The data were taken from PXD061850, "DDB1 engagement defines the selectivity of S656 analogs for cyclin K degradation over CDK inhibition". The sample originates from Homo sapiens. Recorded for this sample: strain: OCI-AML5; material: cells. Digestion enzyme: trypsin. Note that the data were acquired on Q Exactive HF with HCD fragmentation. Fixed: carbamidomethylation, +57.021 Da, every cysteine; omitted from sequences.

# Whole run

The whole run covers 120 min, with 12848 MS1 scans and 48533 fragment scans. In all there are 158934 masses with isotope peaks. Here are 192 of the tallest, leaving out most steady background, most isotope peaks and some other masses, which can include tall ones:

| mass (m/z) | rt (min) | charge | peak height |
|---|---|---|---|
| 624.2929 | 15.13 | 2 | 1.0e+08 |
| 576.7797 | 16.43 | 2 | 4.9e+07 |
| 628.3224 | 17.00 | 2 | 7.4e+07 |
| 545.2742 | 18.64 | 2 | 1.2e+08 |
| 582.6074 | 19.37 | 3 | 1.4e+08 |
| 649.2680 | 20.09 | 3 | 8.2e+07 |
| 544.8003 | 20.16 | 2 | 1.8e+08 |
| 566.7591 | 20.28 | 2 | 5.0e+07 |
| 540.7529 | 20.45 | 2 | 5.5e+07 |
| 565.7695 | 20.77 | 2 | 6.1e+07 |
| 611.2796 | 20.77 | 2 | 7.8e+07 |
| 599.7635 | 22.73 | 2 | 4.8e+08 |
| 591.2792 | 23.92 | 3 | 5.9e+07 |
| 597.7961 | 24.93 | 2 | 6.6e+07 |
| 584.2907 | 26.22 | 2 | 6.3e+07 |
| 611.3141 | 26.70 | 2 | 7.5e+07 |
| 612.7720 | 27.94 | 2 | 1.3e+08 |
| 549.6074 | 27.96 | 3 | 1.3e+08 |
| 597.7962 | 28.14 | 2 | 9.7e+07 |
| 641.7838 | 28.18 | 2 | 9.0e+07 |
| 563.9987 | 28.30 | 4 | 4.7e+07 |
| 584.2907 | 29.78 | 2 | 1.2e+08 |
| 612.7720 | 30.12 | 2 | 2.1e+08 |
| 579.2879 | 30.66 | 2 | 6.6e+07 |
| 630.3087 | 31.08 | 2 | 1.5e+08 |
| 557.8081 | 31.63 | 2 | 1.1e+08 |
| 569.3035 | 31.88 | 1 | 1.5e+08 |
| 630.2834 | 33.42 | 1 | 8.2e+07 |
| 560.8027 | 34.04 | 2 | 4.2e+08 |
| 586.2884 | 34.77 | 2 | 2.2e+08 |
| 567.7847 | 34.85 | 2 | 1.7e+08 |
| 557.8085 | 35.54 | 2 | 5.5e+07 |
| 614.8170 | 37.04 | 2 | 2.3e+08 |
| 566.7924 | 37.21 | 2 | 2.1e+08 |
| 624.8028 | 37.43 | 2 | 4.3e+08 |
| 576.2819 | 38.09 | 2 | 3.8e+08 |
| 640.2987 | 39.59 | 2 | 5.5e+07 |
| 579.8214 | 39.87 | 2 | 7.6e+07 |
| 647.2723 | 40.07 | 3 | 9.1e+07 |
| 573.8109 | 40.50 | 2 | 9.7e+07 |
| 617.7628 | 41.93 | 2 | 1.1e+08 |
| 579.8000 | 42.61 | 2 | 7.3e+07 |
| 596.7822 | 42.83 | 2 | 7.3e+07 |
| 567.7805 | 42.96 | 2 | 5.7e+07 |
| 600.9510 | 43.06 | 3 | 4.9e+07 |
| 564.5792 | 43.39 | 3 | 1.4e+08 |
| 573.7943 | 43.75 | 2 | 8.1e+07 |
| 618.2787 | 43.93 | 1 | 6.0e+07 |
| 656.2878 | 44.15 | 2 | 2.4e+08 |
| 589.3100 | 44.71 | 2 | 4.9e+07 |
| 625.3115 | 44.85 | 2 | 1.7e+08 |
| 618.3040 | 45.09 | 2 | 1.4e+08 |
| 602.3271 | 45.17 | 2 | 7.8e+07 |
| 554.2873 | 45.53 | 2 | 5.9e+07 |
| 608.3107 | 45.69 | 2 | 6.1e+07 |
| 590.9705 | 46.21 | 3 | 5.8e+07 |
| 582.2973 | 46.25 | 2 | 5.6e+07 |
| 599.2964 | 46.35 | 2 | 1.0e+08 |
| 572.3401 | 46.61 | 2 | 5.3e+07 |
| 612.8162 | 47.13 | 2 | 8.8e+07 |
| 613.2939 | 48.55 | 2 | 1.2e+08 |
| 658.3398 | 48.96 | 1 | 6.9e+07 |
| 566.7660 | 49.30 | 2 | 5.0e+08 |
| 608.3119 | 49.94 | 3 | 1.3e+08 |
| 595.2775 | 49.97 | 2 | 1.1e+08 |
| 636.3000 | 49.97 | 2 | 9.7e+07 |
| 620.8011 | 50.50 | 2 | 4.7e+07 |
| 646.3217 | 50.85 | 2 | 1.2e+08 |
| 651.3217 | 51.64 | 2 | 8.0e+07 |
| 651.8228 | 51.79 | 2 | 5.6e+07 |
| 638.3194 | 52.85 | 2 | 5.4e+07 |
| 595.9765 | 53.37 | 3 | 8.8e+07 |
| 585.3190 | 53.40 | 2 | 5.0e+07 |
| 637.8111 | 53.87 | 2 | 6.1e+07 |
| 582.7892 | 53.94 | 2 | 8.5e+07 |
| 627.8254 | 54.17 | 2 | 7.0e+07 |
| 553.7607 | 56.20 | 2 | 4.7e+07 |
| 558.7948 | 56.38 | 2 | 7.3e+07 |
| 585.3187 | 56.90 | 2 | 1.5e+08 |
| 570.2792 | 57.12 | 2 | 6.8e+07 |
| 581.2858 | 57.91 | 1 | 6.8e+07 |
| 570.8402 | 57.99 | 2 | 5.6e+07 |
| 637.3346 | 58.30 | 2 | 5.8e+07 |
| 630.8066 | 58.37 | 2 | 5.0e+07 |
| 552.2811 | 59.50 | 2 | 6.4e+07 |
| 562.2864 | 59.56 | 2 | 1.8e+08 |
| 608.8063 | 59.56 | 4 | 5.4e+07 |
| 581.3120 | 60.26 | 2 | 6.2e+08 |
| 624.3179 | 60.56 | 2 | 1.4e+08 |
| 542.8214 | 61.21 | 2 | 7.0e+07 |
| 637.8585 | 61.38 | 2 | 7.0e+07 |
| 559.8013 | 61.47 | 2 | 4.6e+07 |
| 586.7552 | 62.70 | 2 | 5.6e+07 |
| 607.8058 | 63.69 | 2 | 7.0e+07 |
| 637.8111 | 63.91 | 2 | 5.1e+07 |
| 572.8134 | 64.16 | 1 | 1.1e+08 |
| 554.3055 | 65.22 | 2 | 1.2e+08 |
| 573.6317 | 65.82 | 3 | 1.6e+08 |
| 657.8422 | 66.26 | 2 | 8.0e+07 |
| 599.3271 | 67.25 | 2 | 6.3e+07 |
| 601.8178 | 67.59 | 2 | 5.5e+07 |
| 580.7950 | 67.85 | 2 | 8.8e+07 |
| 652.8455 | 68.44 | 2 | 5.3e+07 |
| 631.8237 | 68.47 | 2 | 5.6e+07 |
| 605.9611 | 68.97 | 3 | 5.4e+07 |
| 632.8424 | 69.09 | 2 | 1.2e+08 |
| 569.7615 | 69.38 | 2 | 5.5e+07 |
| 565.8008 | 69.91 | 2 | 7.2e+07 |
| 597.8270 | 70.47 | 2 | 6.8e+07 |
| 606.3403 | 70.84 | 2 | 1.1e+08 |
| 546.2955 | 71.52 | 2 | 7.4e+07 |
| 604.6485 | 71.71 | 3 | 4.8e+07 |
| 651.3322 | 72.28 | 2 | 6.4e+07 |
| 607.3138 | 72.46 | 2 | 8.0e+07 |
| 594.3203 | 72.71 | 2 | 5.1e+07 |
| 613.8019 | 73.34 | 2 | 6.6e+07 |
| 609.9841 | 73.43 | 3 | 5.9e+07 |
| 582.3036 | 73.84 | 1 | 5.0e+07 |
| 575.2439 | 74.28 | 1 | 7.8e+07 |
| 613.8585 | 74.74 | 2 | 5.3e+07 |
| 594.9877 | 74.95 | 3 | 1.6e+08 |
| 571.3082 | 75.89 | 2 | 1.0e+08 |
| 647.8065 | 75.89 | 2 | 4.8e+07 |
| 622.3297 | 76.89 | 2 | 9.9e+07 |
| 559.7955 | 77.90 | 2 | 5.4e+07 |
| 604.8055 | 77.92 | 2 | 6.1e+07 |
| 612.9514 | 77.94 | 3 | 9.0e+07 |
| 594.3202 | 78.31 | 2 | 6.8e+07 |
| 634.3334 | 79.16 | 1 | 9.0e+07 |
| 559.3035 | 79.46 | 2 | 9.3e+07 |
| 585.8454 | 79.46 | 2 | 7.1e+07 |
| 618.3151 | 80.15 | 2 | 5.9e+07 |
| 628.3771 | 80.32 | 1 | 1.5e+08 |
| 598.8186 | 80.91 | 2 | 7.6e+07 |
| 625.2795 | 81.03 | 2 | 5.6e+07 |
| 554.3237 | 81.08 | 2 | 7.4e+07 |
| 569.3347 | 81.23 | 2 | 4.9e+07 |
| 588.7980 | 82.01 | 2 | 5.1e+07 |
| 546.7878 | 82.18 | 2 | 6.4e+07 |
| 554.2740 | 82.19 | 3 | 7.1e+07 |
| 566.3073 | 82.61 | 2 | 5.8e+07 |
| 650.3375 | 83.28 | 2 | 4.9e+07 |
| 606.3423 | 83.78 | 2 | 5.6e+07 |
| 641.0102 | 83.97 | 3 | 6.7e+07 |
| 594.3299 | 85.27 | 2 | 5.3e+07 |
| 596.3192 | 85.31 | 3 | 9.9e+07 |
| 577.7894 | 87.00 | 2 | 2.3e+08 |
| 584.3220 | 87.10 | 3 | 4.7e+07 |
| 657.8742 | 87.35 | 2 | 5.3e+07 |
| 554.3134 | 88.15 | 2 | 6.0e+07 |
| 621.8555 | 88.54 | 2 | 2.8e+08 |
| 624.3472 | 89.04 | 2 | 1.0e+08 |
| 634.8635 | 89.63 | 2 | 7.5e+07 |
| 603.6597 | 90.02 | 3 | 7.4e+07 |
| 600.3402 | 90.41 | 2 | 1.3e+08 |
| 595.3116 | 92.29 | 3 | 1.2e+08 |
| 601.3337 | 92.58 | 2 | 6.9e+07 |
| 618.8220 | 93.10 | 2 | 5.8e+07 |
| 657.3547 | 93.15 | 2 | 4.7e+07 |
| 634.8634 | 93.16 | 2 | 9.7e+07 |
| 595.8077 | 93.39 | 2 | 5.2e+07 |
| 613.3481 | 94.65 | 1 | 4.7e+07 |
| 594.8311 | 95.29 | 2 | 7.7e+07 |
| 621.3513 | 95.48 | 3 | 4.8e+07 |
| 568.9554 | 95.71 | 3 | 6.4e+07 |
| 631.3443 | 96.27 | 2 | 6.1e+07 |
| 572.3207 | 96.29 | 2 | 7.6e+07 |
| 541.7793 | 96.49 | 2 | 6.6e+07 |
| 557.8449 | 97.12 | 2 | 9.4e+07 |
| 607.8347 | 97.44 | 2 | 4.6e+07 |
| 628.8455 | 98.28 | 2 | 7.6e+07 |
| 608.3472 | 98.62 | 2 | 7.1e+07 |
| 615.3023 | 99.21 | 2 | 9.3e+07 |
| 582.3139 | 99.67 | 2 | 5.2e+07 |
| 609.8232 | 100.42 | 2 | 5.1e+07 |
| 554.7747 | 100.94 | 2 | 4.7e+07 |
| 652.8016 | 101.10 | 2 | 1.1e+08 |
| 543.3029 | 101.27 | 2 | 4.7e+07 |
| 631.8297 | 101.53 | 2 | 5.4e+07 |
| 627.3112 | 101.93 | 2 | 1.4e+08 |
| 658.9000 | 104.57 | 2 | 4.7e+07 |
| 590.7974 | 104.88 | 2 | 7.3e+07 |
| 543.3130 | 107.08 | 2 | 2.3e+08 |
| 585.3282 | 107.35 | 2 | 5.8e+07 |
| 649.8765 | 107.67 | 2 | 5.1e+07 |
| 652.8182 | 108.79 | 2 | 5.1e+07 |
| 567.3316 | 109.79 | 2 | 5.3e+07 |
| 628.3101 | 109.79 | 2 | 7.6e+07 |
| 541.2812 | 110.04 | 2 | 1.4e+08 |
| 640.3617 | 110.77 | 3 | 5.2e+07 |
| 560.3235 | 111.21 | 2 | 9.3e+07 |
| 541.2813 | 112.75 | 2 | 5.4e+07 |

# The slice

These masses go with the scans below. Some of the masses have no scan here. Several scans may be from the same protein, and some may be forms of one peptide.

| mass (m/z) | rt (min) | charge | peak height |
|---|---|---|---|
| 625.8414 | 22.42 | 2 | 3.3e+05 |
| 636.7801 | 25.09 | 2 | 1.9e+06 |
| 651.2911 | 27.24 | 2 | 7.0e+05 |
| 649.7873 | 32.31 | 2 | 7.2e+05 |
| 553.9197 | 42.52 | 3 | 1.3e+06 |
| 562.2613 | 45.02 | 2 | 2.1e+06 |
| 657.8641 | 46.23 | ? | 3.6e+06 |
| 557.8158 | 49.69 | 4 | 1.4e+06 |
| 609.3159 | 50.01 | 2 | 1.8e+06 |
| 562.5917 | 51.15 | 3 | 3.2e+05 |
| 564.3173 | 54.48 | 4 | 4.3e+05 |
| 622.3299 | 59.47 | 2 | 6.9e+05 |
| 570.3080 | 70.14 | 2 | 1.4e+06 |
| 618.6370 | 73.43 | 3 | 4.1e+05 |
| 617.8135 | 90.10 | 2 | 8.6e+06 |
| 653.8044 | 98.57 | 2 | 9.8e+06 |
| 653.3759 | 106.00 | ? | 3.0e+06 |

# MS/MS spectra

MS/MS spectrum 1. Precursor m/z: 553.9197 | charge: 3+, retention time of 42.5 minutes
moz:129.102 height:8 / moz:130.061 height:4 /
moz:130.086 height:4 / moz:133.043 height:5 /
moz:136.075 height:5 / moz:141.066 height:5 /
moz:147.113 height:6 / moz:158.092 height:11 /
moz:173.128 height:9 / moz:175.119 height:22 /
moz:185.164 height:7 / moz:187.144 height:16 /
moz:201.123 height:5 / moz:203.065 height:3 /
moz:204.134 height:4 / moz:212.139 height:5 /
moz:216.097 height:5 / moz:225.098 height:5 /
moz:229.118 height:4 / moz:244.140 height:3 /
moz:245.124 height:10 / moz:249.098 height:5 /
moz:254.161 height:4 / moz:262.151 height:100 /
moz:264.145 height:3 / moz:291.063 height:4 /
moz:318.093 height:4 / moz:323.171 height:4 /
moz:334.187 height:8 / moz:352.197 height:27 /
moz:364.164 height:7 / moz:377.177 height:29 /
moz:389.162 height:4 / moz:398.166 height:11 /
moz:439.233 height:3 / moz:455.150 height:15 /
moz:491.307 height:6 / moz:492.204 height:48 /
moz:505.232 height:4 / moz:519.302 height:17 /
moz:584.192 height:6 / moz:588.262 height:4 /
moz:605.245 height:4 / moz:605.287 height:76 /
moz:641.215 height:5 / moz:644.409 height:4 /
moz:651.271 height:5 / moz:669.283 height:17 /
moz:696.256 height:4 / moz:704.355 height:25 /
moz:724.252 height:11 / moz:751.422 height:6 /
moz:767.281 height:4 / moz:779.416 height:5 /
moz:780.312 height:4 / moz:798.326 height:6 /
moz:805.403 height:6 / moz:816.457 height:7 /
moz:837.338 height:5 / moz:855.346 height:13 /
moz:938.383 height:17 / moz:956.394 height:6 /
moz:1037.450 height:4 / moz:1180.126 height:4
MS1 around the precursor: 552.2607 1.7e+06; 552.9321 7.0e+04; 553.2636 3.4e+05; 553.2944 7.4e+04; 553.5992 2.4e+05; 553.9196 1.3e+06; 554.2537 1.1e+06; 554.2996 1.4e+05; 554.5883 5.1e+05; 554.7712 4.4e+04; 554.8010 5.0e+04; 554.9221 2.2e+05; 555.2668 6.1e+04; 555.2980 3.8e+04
Identified fragments: 262.15: y2, 605.29: y5, 492.20: y4, 377.18: y3, 352.20: b3, 704.36: y6, 175.12: y1, 669.28: b6, 938.38: b9-H2O, 187.14: a2, 455.15: int. HSDD, 855.35: b8, 158.09: y1-NH3, 245.12: y2-NH3, 173.13: int. TV-CO, 334.19: b3-H2O, 956.39: b9, 798.33: b7, 805.40: y7, 225.10: int. HS, 837.34: b8-H2O, 201.12: int. TV, 651.27: b6-H2O, 318.09: int. SDD, 1037.45: b10-H2O, 780.31: b7-H2O, 588.26: y5-NH3, 229.12: int. LD, 244.14: y2-H2O, 203.07: int. SD, 439.23: b4
Peptide: TLHSDDEGTVLDDSR
Reliability: 0.99
Also possible: none found
From: AH receptor-interacting protein (AIP, O00170)

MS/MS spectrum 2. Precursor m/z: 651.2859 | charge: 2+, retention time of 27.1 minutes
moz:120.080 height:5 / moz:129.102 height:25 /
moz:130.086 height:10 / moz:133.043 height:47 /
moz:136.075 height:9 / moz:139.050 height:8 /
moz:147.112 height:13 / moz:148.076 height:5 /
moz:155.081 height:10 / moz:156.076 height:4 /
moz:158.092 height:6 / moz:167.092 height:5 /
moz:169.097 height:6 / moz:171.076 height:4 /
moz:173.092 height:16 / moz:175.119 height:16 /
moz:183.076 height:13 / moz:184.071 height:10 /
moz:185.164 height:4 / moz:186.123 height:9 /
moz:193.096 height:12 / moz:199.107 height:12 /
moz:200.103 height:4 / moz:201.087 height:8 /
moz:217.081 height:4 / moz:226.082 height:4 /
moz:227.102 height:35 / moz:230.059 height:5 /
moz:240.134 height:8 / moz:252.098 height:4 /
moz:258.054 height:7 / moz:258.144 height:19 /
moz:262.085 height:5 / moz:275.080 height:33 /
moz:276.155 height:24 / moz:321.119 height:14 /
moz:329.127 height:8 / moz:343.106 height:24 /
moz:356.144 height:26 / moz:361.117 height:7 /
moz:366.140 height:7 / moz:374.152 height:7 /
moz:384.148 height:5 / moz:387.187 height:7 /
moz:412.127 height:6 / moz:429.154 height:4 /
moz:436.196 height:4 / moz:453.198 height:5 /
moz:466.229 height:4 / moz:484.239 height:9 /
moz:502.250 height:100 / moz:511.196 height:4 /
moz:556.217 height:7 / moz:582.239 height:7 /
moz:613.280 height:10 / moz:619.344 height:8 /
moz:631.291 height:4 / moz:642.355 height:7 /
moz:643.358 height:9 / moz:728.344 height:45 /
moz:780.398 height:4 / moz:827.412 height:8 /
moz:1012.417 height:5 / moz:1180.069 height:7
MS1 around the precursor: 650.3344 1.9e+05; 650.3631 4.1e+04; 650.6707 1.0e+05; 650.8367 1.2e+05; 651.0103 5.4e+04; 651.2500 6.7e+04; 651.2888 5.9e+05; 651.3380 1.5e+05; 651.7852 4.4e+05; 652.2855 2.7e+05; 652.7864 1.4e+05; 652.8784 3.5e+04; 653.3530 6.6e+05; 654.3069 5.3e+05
Identified fragments: 502.25: y4, 133.04: imm C(cam), 728.34: y6, 227.10: int. PE, 275.08: int. CN, 356.14: int. EPE, 129.10: y1-H2O, 276.16: y2, 343.11: b3-H2O, 258.14: y2-H2O, 173.09: a2, 147.11: y1, 183.08: b2-H2O, 199.11: int. PE-CO, 613.28: y5-H2O, 130.09: y1-NH3, 484.24: y4-H2O, 827.41: y7, 201.09: b2, 582.24: int. PEPEE, 361.12: b3, 556.22: b5-H2O, 387.19: y3-H2O, 453.20: int. PEPE, 631.29: y5
Peptide: EACNVPEPEEK
Reliability: 0.99
Also possible: none found
From: Ras GTPase-activating-like protein IQGAP2 (IQGAP2, Q13576)

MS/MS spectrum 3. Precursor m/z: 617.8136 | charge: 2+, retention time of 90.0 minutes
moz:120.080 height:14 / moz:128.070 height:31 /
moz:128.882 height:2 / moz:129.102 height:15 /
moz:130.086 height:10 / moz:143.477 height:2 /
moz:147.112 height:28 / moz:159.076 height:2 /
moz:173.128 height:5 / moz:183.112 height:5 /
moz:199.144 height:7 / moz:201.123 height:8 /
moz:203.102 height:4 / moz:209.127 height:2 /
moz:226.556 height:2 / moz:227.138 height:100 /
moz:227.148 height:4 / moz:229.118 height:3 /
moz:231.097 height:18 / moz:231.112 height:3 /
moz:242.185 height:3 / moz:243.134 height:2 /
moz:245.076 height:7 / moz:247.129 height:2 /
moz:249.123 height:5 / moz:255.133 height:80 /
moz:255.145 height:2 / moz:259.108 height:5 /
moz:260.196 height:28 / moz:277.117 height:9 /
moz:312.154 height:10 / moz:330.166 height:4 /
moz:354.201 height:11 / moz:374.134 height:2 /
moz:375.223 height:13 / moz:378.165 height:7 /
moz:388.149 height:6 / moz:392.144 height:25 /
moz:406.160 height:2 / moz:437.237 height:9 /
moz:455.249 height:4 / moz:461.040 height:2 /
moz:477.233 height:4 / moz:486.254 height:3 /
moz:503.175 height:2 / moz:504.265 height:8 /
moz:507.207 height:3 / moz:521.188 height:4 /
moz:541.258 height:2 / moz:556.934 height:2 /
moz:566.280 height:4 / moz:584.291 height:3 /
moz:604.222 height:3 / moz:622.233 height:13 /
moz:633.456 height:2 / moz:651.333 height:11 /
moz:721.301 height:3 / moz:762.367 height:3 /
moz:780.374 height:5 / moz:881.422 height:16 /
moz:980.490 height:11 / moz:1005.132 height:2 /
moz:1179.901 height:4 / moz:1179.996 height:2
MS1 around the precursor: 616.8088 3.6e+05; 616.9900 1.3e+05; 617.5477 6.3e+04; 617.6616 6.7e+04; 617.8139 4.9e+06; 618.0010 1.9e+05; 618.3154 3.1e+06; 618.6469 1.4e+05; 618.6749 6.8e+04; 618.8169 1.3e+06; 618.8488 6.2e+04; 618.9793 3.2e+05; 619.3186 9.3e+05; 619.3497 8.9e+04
Identified fragments: 227.14: a2, 255.13: b2, 147.11: y1, 260.20: y2, 392.14: int. FED, 231.10: int. TE, 881.42: y7, 129.10: y1-H2O, 120.08: imm F, 375.22: y3, 354.20: b3, 980.49: y8, 651.33: y5, 312.15: int. EVT-H2O, 130.09: y1-NH3, 277.12: int. EF, 437.24: b4-H2O, 504.27: y4, 201.12: int. VT, 245.08: int. ED, 378.17: int. TEF, 388.15: int. EFE-H2O, 183.11: int. VT-H2O, 780.37: y6, 249.12: int. EF-CO, 173.13: int. VT-CO, 259.11: int. EF-H2O, 330.17: int. EVT, 203.10: int. TE-CO, 455.25: b4, 566.28: b5-H2O, 521.19: int. EFED, 477.23: int. VTEF, 486.25: y4-H2O, 242.19: y2-H2O, 507.21: int. TEFE, 229.12: int. EV, 584.29: b5, 762.37: y6-H2O, 406.16: int. EFE, 374.13: int. FED-H2O
Peptide: [+26.0157]-VEVTEFEDIK
Reliability: 0.85
Also possible: other (confidence 0.15)
From: Protein SET (SET, Q01105) (or a close relative)

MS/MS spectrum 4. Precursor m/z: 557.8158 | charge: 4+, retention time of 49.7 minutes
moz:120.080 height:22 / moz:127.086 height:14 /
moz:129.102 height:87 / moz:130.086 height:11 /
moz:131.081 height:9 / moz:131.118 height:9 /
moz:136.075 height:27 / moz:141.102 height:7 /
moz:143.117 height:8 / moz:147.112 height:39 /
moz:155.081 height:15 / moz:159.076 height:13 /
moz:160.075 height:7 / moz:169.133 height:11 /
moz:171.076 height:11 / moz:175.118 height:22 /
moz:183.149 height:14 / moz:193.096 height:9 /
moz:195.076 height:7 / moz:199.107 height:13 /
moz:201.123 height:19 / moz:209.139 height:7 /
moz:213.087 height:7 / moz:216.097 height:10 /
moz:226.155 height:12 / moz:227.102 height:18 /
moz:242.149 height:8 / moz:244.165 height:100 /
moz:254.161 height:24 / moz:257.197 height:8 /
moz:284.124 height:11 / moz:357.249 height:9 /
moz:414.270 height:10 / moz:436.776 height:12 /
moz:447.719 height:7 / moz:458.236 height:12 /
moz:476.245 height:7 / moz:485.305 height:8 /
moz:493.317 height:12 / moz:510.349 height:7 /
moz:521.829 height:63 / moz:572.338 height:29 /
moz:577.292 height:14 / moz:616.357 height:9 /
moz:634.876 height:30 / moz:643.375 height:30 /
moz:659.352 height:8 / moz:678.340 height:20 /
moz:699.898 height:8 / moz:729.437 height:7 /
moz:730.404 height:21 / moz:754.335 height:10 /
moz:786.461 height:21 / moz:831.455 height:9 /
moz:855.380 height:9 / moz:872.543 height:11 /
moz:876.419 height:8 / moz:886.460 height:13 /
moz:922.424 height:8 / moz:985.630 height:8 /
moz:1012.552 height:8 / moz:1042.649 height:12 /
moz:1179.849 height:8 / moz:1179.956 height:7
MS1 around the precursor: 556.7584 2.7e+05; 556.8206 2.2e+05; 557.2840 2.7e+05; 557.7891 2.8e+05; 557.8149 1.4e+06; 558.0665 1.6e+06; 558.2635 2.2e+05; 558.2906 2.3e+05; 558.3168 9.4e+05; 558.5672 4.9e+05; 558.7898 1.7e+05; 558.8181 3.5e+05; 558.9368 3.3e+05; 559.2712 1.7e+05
Identified fragments: 244.17: y2, 129.10: b2^2, 521.83: b10^2, 147.11: y1, 643.38: y7, 634.88: b12^2, 572.34: y6, 254.16: int. PR, 730.40: y8, 227.10: int. PE, 155.08: int. GP, 127.09: int. GP-CO, 199.11: int. PE-CO, 159.08: int. SA, 493.32: b9^2, 226.16: y2-H2O, 1042.65: b10, 436.78: b8^2, 130.09: y1-NH3, 872.54: b8, 284.12: int. GPE, 216.10: int. SAG, 414.27: y4, 357.25: y3, 131.08: int. SA-CO, 831.46: y9, 616.36: int. PRPPPA, 242.15: int. ALG, 985.63: b9, 257.20: b2, 485.31: y5, 510.35: b4
Peptide: KKPRPPPALGPEETSASAGLPK
Reliability: 0.99
Also possible: none found
From: Protein SET (SET, Q01105)

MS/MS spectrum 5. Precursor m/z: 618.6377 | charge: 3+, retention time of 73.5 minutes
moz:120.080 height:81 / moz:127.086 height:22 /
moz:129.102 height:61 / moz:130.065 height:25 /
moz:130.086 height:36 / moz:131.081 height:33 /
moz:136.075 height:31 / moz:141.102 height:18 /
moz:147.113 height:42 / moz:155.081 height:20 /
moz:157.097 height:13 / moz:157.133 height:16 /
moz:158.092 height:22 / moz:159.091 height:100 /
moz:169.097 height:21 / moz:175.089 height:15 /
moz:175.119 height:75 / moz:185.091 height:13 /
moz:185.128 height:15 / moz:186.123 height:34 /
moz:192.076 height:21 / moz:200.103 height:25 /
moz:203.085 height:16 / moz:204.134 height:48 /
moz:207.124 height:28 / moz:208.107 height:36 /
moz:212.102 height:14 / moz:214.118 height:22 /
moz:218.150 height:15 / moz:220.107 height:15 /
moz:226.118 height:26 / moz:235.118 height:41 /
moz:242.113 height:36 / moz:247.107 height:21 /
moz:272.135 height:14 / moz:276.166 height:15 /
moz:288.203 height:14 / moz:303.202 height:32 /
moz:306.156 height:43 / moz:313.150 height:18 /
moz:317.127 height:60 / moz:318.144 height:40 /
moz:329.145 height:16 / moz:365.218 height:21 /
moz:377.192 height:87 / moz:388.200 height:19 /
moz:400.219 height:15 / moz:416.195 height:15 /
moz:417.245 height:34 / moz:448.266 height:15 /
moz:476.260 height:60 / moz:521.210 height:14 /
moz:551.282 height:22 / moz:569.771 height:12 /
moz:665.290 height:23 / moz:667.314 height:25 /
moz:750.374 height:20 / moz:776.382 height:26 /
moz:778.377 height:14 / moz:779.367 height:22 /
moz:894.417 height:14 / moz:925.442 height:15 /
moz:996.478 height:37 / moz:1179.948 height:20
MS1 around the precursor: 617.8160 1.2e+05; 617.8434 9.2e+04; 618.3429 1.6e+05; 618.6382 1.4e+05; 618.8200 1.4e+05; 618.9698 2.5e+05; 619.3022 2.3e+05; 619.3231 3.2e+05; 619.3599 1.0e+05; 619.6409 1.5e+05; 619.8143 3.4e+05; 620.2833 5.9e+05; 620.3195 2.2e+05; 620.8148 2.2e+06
Identified fragments: 159.09: imm W, 377.19: b4, 120.08: imm F, 129.10: y1-H2O, 476.26: b5, 306.16: b3, 147.11: y1, 235.12: b2, 130.09: y1-NH3, 207.12: a2, 776.38: b7, 551.28: y5, 365.22: y3, 750.37: y7, 329.15: int. AQE, 218.15: y2, 448.27: a5
Peptide: [+26.0157]-AHAAVWNAQEAQADFAK
Reliability: 0.90
Also possible: none found
From: AH receptor-interacting protein (AIP, O00170)

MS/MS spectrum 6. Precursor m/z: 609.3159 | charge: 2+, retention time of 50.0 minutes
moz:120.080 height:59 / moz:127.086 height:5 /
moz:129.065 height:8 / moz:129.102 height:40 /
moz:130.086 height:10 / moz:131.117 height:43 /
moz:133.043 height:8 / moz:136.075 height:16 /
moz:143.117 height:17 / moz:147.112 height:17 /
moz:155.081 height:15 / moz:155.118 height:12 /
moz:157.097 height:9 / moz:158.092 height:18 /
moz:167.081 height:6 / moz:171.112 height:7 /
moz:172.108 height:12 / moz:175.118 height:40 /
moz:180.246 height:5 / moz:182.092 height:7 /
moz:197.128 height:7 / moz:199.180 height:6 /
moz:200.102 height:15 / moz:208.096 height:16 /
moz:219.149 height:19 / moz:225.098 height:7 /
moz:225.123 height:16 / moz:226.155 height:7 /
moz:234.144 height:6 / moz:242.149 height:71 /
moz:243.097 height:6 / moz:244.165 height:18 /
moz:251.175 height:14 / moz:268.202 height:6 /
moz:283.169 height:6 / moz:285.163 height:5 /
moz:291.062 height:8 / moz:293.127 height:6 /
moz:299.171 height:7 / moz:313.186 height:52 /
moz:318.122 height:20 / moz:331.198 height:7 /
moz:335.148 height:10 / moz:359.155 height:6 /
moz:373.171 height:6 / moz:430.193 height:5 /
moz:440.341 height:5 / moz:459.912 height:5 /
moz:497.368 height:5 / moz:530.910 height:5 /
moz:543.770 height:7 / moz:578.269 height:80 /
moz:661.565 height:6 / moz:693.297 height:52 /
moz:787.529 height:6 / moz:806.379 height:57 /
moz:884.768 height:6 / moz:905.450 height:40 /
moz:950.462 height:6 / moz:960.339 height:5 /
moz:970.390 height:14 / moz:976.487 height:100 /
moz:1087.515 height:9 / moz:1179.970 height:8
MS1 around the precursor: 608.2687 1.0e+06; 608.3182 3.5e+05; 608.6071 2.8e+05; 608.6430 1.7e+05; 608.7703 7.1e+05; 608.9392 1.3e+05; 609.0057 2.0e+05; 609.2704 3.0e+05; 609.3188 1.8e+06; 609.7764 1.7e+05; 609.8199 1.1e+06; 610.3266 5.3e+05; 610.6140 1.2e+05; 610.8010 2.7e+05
Identified fragments: 976.49: y9, 578.27: y5, 242.15: b2, 806.38: y7, 313.19: b3, 693.30: y6, 905.45: y8, 175.12: y1, 129.10: int. GV-CO, 318.12: y2-NH3, 158.09: y1-NH3, 143.12: int. AV-CO, 225.12: b2-NH3, 200.10: int. QA, 172.11: int. QA-CO, 335.15: y2, 1087.52: y10-NH3, 157.10: int. GV, 133.04: imm C(cam), 299.17: int. QAV, 543.77: y10-H2O^2, 171.11: int. AV, 359.16: int. DSGV, 373.17: int. IDSG
Peptide: IQAVIDSGVCR
Reliability: 0.90
Also possible: none found
From: Importin subunit alpha-6 (KPNA5, O15131) (or a close relative)

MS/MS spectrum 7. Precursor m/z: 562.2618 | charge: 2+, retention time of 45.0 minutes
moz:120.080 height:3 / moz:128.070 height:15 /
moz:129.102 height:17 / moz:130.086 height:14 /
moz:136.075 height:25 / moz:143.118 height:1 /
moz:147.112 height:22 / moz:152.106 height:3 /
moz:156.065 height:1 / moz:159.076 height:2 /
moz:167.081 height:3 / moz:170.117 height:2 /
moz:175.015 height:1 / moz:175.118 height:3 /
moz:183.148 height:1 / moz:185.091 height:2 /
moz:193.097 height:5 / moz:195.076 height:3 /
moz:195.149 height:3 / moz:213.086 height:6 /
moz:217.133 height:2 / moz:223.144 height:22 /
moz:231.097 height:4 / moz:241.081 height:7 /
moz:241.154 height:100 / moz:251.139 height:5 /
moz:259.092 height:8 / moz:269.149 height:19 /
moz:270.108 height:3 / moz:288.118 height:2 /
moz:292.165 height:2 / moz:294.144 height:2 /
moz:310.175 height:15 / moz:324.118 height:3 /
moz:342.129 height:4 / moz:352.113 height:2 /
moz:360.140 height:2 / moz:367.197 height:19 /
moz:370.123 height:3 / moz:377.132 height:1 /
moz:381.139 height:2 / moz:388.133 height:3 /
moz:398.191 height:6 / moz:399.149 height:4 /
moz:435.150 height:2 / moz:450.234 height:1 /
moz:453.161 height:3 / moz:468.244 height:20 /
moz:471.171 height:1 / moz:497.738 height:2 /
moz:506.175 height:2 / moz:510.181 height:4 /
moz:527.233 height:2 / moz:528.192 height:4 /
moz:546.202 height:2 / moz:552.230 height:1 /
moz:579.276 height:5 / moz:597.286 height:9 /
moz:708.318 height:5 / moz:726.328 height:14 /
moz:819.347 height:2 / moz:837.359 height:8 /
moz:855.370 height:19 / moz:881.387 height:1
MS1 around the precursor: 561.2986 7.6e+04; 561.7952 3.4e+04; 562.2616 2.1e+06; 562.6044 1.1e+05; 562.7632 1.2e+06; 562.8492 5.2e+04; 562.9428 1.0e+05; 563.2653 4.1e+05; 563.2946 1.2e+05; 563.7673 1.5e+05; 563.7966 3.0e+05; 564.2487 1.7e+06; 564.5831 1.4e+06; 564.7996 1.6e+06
Identified fragments: 241.15: a2, 136.08: imm Y, 147.11: y1, 468.24: y4, 269.15: b2, 367.20: y3, 855.37: y7, 129.10: y1-H2O, 128.07: a1, 310.18: y2, 130.09: y1-NH3, 726.33: y6, 597.29: y5, 259.09: int. EE, 837.36: y7-H2O, 241.08: int. EE-H2O, 213.09: int. ET-H2O, 398.19: b3, 251.14: b2-H2O, 708.32: y6-H2O, 579.28: y5-H2O, 231.10: int. ET, 342.13: int. EET-H2O, 370.12: int. EEE-H2O, 388.13: int. EEE, 270.11: int. ETG-H2O, 288.12: int. ETG, 292.17: y2-H2O, 527.23: b4, 159.08: int. TG, 360.14: int. EET, 156.07: b1, 450.23: y4-H2O
Peptide: [+26.0157]-ELEEETGYK
Reliability: 0.90
Also possible: none found
From: ADP-sugar pyrophosphatase (NUDT5, Q9UKK9)

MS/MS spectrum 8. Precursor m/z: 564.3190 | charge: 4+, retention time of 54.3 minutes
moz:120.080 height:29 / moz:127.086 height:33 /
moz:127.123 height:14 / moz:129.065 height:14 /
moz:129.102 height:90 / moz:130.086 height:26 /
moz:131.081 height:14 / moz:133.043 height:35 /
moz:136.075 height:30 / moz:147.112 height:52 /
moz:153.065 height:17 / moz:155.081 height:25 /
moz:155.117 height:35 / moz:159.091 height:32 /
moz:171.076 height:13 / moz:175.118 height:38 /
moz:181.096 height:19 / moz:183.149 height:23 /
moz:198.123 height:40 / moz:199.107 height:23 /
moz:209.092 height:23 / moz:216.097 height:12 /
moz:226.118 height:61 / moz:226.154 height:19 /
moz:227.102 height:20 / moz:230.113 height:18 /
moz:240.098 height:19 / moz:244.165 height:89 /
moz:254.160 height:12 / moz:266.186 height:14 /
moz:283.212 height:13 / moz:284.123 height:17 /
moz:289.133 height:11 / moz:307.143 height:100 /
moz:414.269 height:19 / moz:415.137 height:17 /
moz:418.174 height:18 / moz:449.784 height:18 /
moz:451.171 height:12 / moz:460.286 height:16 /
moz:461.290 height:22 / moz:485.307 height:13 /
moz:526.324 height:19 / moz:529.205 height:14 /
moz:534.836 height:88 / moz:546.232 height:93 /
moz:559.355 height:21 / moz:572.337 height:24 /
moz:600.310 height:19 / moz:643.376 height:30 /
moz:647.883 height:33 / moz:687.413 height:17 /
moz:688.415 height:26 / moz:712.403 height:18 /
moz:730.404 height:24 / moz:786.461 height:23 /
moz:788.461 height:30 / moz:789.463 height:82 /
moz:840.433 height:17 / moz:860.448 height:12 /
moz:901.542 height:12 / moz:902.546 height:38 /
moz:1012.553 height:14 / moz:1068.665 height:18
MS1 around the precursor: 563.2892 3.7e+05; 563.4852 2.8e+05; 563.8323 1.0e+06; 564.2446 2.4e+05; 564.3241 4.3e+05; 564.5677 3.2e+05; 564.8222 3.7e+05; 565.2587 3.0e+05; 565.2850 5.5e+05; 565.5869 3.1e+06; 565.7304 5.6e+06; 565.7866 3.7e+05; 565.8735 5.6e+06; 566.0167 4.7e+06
Relative to scan 4, the neutral mass is about 26.01 Da heavier. Shared peaks include that scan's y1, y2, y4, y5, y6, y7 and y8. Shifted by that mass, divided by the ion's charge: scan 4's b2 to 283.21, b8^2 to 449.78, b10 to 1068.67, b10^2 to 534.84, b12^2 to 647.88.
Identified fragments: 129.10: y1-H2O, 244.17: y2, 534.84: b10^2, 147.11: y1, 155.12: b1, 647.88: b12^2, 643.38: y7, 130.09: y1-NH3, 572.34: y6, 730.40: y8, 226.15: y2-H2O, 414.27: y4, 526.32: b10-NH3^2, 712.40: b13^2, 449.78: b8^2, 1068.67: b10, 230.11: int. ASA, 284.12: int. GPE, 266.19: b2-NH3, 127.12: a1, 283.21: b2, 485.31: y5, 216.10: int. SAG
Peptide: [+26.0157]-KKPRPPPALGPEETSASAGLPK
Reliability: 0.90
Also possible: none found
From: Protein SET (SET, Q01105)

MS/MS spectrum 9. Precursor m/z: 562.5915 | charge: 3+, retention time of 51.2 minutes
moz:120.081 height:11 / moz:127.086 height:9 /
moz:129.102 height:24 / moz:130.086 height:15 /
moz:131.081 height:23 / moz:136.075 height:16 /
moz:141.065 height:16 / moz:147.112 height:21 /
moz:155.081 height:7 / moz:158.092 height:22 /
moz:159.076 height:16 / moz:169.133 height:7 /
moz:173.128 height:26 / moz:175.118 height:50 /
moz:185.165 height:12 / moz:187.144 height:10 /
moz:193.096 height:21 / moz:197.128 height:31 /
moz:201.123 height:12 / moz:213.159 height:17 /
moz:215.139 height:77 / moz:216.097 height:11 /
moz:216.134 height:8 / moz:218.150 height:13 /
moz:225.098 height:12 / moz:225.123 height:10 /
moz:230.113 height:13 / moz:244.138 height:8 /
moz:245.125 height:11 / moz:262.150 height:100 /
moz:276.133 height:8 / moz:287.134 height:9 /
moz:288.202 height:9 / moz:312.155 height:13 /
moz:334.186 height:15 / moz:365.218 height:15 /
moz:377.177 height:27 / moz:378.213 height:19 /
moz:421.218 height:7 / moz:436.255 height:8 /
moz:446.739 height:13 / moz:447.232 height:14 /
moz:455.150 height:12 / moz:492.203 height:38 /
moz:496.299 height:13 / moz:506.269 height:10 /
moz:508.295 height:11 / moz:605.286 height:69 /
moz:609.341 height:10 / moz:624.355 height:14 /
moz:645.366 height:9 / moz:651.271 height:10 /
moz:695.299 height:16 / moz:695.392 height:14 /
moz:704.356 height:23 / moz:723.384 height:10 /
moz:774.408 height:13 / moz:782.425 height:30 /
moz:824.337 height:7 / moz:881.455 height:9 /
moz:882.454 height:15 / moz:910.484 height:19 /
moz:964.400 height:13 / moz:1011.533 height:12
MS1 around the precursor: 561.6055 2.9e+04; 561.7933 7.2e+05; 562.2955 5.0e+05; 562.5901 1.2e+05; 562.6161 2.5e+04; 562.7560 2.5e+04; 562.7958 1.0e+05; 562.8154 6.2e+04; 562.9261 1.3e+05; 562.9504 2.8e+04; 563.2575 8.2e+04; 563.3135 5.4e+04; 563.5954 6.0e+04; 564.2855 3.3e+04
Relative to scan 1, this peptide measures about 26.02 Da heavier. Shared peaks include that scan's y1, y2, y3, y4, y5 and y6. Shifted by that mass: scan 1's b3 to 378.21, b6 to 695.30, b7 to 824.34.
Identified fragments: 262.15: y2, 605.29: y5, 175.12: y1, 492.20: y4, 377.18: y3, 704.36: y6, 158.09: y1-NH3, 378.21: b3, 213.16: a2, 695.30: b6, 447.23: b4-H2O, 964.40: b9-H2O, 455.15: int. HSDD, 245.13: y2-NH3, 244.14: y2-H2O, 824.34: b7
Peptide: [+26.0157]-TLHSDDEGTVLDDSR
Reliability: 0.75
Also possible: other (confidence 0.25)
From: AH receptor-interacting protein (AIP, O00170), if the peptide is right

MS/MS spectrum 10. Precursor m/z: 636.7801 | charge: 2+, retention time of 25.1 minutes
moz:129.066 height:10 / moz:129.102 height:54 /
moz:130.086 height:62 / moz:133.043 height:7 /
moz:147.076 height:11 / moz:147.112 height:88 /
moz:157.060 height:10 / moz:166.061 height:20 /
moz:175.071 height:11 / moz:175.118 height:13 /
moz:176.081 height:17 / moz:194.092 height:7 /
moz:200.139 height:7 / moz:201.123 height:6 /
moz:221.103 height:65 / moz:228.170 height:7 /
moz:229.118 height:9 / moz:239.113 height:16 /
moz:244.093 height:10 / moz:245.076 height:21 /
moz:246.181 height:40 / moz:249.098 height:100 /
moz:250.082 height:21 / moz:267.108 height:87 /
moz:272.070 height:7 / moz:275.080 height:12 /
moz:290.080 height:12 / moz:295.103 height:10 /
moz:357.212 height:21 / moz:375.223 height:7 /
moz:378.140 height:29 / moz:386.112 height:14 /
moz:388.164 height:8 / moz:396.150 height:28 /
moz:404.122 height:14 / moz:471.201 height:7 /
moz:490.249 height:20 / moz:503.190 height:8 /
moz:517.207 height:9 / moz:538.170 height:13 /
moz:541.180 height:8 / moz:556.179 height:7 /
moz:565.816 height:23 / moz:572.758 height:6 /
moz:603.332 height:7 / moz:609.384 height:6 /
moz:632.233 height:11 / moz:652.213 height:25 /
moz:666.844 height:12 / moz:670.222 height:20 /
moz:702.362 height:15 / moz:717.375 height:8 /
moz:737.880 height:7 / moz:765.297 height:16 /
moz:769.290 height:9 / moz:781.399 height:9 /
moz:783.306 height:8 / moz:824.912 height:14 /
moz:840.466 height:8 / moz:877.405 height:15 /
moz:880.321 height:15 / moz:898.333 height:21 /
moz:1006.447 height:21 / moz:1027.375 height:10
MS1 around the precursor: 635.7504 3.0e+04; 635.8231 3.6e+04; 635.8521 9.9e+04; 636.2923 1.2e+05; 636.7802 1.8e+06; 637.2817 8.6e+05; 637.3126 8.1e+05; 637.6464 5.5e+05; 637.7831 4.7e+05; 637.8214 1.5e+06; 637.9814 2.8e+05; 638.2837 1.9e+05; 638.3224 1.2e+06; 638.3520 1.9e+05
Identified fragments: 249.10: b2-H2O, 147.11: y1, 267.11: b2, 130.09: y1-NH3, 129.10: y1-H2O, 246.18: y2, 378.14: b3-H2O, 396.15: b3, 652.21: b5-H2O, 357.21: y3-H2O, 1006.45: y8, 245.08: int. DE, 898.33: b7, 670.22: b5, 490.25: y4, 765.30: b6-H2O, 239.11: a2, 877.41: y7, 880.32: b7-H2O, 386.11: int. ECN-H2O, 404.12: int. ECN, 538.17: b4-H2O, 275.08: int. CN, 290.08: int. EC, 1027.38: b8, 517.21: int. ECNI, 229.12: int. ID, 783.31: b6, 541.18: int. HECN, 388.16: int. CNI, 503.19: int. CNID, 717.38: y6, 272.07: int. EC-H2O, 556.18: b4, 603.33: y5, 133.04: imm C(cam), 228.17: y2-H2O, 375.22: y3, 201.12: int. ID-CO
Peptide: EHECNIDEVK
Reliability: 0.99
Also possible: none found
From: Retinoblastoma-associated protein (RB1, P06400)

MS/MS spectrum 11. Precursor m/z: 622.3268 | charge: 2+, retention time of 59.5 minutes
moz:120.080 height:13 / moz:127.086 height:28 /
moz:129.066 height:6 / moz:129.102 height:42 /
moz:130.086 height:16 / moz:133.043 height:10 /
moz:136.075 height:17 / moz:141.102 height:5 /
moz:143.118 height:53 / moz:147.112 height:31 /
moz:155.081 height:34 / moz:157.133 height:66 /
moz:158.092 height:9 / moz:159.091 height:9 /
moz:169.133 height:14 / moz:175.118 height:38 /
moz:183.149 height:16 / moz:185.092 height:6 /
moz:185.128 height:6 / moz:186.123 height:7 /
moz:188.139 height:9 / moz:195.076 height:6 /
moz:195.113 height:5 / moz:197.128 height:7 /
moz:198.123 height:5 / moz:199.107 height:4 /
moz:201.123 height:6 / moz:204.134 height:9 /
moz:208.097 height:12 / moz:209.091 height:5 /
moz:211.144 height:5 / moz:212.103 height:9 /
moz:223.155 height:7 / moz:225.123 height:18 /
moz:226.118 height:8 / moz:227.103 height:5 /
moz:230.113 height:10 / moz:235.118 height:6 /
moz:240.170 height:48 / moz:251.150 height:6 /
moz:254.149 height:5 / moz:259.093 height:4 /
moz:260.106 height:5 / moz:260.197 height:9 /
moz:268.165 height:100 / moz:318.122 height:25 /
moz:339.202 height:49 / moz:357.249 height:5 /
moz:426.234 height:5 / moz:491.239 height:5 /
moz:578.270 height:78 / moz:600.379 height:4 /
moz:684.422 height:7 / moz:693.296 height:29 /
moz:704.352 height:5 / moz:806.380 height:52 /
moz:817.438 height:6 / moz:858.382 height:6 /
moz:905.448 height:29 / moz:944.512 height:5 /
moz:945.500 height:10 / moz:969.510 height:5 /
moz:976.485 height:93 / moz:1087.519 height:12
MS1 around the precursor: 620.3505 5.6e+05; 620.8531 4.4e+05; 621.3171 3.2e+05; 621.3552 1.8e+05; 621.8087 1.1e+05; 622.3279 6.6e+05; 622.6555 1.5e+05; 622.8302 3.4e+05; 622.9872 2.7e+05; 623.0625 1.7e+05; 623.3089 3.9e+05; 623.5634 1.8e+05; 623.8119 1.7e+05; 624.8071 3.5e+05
Against scan 6, the neutral mass is about 26.02 Da heavier. The peaks in common include scan 6's y1, y5, y6, y7, y8 and y9. Shifted by that mass: scan 6's b2 to 268.17, b3 to 339.20.
Identified fragments: 268.17: b2, 976.49: y9, 578.27: y5, 806.38: y7, 339.20: b3, 240.17: a2, 175.12: y1, 693.30: y6, 905.45: y8, 318.12: y2-NH3, 1087.52: y10-NH3, 133.04: imm C(cam), 158.09: y1-NH3, 491.24: y4, 260.11: int. VC
Peptide: [+26.0157]-IQAVIDSGVCR
Reliability: 0.90
Also possible: none found
From: Importin subunit alpha-6 (KPNA5, O15131) (or a close relative)

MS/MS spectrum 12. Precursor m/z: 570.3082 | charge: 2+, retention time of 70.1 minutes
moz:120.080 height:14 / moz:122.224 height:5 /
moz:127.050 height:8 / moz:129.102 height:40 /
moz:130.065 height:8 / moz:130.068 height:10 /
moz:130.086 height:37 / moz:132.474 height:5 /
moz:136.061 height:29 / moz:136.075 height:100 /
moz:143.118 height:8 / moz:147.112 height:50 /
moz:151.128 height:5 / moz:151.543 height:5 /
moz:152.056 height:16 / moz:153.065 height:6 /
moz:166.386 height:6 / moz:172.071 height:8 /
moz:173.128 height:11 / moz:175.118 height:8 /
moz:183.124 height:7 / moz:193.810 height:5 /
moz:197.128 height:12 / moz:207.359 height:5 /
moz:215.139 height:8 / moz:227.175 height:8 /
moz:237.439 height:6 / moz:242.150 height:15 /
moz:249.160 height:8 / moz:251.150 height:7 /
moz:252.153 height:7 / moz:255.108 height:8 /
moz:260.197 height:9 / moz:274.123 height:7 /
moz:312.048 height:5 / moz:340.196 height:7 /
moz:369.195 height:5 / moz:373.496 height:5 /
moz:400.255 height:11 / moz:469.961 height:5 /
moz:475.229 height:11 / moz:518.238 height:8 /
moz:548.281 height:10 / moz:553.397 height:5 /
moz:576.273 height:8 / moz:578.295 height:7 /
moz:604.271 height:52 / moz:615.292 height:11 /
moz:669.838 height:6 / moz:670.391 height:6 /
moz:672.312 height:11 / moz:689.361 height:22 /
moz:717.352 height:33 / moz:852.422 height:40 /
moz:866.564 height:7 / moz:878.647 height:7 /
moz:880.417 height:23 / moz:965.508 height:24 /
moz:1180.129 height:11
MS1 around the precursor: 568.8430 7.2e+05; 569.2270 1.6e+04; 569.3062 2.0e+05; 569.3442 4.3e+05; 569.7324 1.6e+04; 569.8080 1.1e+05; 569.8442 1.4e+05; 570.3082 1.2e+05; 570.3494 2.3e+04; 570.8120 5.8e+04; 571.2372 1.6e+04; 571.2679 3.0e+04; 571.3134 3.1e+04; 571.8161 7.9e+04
Identified fragments: 136.08: imm Y, 604.27: b4, 147.11: y1, 129.10: y1-H2O, 852.42: a6, 130.09: y1-NH3, 717.35: b5, 880.42: b6, 689.36: a5, 475.23: b3, 260.20: y2, 576.27: a4, 183.12: b1
Peptide: [+26.0157]-RYEEIYLK
Reliability: 0.85
Also possible: other (confidence 0.15)
From: Retinoblastoma-associated protein (RB1, P06400)

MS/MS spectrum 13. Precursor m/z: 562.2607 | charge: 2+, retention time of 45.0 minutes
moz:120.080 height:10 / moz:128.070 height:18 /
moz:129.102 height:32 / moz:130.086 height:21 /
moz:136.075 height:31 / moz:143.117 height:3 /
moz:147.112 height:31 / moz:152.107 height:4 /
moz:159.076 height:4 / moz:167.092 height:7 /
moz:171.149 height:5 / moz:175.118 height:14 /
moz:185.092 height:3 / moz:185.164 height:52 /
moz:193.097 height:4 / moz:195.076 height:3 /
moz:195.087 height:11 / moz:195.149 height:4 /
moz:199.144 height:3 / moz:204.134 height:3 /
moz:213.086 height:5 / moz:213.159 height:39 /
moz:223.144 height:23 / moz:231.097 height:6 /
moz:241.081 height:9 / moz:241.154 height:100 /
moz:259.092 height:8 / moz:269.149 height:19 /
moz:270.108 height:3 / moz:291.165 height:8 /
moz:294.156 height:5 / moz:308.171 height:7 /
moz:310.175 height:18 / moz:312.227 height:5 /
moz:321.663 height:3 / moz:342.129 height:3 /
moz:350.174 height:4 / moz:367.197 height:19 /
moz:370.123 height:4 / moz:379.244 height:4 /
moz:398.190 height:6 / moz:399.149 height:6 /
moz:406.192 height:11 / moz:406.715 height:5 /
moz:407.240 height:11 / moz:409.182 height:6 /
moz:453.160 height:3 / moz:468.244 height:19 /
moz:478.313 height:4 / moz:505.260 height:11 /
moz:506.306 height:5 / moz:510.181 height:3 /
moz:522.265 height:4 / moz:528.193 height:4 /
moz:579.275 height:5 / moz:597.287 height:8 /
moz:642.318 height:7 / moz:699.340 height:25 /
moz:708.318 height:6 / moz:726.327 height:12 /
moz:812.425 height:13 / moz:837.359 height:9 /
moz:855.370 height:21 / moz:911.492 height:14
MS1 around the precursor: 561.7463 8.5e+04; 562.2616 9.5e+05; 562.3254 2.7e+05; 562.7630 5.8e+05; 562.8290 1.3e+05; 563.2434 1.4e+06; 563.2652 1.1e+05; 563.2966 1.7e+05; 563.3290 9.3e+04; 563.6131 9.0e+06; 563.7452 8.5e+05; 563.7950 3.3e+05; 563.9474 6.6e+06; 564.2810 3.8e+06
Same precursor as scan 7 and at about the same time. Recurring here: scan 7's b3, y1, y2, y3, y4, y5, y6 and y7.
Identified fragments: 241.15: a2, 129.10: y1-H2O, 147.11: y1, 136.08: imm Y, 130.09: y1-NH3, 855.37: y7, 367.20: y3, 468.24: y4, 269.15: b2, 128.07: a1, 310.18: y2, 726.33: y6, 837.36: y7-H2O, 241.08: int. EE-H2O, 259.09: int. EE, 597.29: y5, 398.19: b3, 708.32: y6-H2O, 231.10: int. ET, 213.09: int. ET-H2O, 579.28: y5-H2O, 159.08: int. TG, 350.17: y3-NH3
Peptide: [+26.0157]-ELEEETGYK
Reliability: 0.90
Also possible: none found
From: ADP-sugar pyrophosphatase (NUDT5, Q9UKK9)

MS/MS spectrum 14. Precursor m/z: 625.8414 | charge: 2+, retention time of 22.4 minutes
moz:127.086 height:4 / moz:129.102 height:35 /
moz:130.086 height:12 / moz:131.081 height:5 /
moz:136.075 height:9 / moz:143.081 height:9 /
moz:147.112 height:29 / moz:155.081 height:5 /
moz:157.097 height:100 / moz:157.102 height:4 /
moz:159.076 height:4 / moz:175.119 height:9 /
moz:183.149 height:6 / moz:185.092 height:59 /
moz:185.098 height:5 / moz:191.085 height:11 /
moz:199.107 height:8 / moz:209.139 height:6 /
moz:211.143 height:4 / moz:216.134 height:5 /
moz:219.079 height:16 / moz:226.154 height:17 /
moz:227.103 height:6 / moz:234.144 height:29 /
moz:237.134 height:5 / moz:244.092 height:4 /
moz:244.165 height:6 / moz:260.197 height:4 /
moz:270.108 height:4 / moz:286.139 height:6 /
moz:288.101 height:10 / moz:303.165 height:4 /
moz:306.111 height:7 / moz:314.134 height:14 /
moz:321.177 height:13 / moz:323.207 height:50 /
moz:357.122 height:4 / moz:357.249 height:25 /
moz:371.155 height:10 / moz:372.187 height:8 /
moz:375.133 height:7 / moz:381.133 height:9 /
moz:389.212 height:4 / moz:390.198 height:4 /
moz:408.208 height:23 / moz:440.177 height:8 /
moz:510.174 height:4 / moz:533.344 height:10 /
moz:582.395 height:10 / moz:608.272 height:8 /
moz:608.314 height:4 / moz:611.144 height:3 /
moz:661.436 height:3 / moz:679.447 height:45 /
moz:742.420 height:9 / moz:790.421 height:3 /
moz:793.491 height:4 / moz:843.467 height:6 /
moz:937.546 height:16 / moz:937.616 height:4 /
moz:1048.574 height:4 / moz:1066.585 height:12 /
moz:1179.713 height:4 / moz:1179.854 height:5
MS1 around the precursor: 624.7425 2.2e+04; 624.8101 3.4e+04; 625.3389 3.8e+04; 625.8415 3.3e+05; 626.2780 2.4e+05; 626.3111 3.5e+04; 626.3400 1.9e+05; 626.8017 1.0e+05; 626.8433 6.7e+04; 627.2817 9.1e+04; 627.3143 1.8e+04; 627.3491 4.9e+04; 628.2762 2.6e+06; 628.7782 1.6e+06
Identified fragments: 157.10: a2, 185.09: b2, 323.21: int. PPK, 679.45: y6, 129.10: y1-H2O, 147.11: y1, 357.25: y3, 226.15: int. PK, 937.55: y9, 314.13: b3, 1066.59: y10, 130.09: y1-NH3, 533.34: int. PPKPL, 582.40: y5, 371.16: b4, 440.18: b5-H2O, 183.15: int. PL-CO, 286.14: a3, 1048.57: y10-H2O, 211.14: int. PL, 793.49: y7, 260.20: y2
Peptide: [+26.0157]-SAEGSNPPKPLK
Reliability: 0.80
Also possible: other (confidence 0.20)
From: Retinoblastoma-associated protein (RB1, P06400), if the peptide is right

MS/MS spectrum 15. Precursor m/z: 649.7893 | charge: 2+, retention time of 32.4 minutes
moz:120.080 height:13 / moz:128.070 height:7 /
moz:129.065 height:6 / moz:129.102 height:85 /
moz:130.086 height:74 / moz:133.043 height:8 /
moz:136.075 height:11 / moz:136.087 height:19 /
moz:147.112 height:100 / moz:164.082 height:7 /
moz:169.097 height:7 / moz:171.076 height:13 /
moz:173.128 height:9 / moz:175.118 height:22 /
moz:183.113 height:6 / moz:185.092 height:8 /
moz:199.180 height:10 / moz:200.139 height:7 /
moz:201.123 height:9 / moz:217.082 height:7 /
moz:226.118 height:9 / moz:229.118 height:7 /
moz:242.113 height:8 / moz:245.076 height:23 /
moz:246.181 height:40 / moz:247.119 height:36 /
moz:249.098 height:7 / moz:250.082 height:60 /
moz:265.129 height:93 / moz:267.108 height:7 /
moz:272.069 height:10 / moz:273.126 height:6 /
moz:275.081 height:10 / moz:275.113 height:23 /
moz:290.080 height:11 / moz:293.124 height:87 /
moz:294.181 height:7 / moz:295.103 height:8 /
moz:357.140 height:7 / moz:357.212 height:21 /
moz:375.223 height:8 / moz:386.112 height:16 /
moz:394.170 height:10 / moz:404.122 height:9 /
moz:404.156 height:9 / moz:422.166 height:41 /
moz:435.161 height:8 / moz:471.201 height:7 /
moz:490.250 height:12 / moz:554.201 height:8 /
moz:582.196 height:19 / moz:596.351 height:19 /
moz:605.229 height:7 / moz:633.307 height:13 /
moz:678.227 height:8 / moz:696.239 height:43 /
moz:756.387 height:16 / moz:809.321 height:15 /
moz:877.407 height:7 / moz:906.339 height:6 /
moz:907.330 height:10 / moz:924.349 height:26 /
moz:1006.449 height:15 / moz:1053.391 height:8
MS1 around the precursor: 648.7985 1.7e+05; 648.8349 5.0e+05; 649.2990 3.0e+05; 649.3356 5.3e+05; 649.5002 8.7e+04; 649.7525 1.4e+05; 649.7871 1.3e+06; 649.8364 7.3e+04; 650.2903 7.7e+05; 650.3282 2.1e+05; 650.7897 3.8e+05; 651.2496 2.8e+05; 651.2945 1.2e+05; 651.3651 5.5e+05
Against scan 10, the neutral mass is about 26.02 Da heavier. Shared peaks include that scan's y1, y2, y3, y4, y7 and y8. Shifted by that mass: scan 10's b2 to 293.12, b3 to 422.17, b4 to 582.20, b5 to 696.24, b6 to 809.32.
Identified fragments: 147.11: y1, 265.13: a2, 293.12: b2, 129.10: y1-H2O, 130.09: y1-NH3, 696.24: b5, 422.17: b3, 246.18: y2, 924.35: b7, 245.08: int. DE, 275.11: b2-H2O, 357.21: y3-H2O, 582.20: b4, 386.11: int. ECN-H2O, 809.32: b6, 1006.45: y8, 490.25: y4, 290.08: int. EC, 275.08: int. CN, 907.33: b7-NH3, 272.07: int. EC-H2O, 394.17: a3, 201.12: int. ID-CO, 404.16: b3-H2O, 404.12: int. ECN, 133.04: imm C(cam), 375.22: y3, 678.23: b5-H2O, 1053.39: b8, 554.20: a4, 267.11: int. HE, 128.07: a1, 217.08: int. DE-CO, 877.41: y7, 229.12: int. ID, 249.10: int. HE-H2O, 906.34: b7-H2O
Peptide: [+26.0157]-EHECNIDEVK
Reliability: 0.85
Also possible: other (confidence 0.15)
From: Retinoblastoma-associated protein (RB1, P06400)

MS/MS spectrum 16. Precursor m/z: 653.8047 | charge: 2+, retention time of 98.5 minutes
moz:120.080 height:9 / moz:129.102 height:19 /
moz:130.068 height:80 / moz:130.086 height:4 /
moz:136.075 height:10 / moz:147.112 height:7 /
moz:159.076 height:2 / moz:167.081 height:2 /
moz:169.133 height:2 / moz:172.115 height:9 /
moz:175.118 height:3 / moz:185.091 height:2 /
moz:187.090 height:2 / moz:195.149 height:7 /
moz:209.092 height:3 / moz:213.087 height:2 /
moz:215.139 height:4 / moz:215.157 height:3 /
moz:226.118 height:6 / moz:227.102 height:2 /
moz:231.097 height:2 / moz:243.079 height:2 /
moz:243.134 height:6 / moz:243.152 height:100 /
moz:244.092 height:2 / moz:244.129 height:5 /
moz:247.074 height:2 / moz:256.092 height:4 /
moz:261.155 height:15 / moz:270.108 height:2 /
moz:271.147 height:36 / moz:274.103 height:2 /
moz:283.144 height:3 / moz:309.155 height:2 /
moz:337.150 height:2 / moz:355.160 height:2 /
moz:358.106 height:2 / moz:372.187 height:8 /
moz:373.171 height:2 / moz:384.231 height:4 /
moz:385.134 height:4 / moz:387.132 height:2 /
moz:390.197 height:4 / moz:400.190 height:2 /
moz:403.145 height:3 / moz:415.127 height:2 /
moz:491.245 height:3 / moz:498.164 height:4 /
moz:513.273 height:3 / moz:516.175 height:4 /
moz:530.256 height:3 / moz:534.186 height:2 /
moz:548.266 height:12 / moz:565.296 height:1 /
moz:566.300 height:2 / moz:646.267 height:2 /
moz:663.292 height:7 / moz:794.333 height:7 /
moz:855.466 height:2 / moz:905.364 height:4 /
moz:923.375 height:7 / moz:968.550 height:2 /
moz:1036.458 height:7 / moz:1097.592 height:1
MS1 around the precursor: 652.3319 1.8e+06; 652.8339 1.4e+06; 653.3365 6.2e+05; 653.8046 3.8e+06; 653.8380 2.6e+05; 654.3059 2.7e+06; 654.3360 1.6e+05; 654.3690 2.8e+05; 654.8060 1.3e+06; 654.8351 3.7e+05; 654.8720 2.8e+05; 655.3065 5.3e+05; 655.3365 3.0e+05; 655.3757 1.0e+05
Identified fragments: 243.15: a2, 271.15: b2, 129.10: y1-H2O, 261.16: y2, 548.27: y5, 372.19: y3-H2O, 663.29: y6, 1036.46: y9, 923.38: y8, 794.33: y7, 147.11: y1, 243.13: int. IE, 244.13: y2-NH3, 384.23: b3, 256.09: int. DGT-H2O, 215.14: int. IE-CO, 905.36: y8-H2O, 130.09: y1-NH3, 390.20: y3, 513.27: b4, 491.25: y4, 403.15: int. DGTE, 530.26: y5-H2O, 274.10: int. DGT, 231.10: int. TE, 213.09: int. TE-H2O, 244.09: int. EN, 373.17: y3-NH3, 159.08: int. GT, 247.07: int. MD, 646.27: y6-NH3
Peptide: [+26.0157]-LMIEMDGTENK
Reliability: 0.90
Also possible: none found
From: Alpha-enolase (ENO1, P06733)

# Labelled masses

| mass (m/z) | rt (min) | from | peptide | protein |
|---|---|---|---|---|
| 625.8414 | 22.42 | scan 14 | [+26.0157]-SAEGSNPPKPLK (uncertain) | RB1, if the peptide is right |
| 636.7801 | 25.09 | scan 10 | EHECNIDEVK | RB1 |
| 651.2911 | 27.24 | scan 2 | EACNVPEPEEK | IQGAP2 |
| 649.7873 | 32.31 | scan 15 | [+26.0157]-EHECNIDEVK | RB1 |
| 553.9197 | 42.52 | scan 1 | TLHSDDEGTVLDDSR | AIP |
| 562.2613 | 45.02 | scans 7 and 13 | [+26.0157]-ELEEETGYK | NUDT5 |
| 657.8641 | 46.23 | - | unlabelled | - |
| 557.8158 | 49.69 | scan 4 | KKPRPPPALGPEETSASAGLPK | SET |
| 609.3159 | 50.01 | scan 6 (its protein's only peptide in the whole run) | IQAVIDSGVCR | KPNA5 (or a close relative) (rests on one peptide) |
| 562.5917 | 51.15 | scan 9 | [+26.0157]-TLHSDDEGTVLDDSR (uncertain) | AIP, if the peptide is right |
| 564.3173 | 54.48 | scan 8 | [+26.0157]-KKPRPPPALGPEETSASAGLPK | SET |
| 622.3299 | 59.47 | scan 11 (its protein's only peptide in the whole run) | [+26.0157]-IQAVIDSGVCR | KPNA5 (or a close relative) (rests on one peptide) |
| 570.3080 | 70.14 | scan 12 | [+26.0157]-RYEEIYLK | RB1 |
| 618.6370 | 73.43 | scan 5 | [+26.0157]-AHAAVWNAQEAQADFAK | AIP |
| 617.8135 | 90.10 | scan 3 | [+26.0157]-VEVTEFEDIK | SET (or a close relative) |
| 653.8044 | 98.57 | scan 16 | [+26.0157]-LMIEMDGTENK | ENO1 |
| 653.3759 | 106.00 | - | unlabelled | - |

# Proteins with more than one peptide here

- Scans 1 and 5: 2 peptides of AH receptor-interacting protein (AIP, O00170). These scans cover residues 40-54 and 274-290 of its 330 residues. Scan 9 may belong here too.
- Scans 3, 4 and 8: 2 peptides of Protein SET (SET, Q01105). These scans cover residues 14-35 and 123-132 of its 290 residues. 1 of the peptides could also come from a close relative.
- Scans 10, 12 and 15: 2 peptides of Retinoblastoma-associated protein (RB1, P06400). These scans cover residues 280-289 and 320-327 of its 928 residues. Scan 14 may belong here too.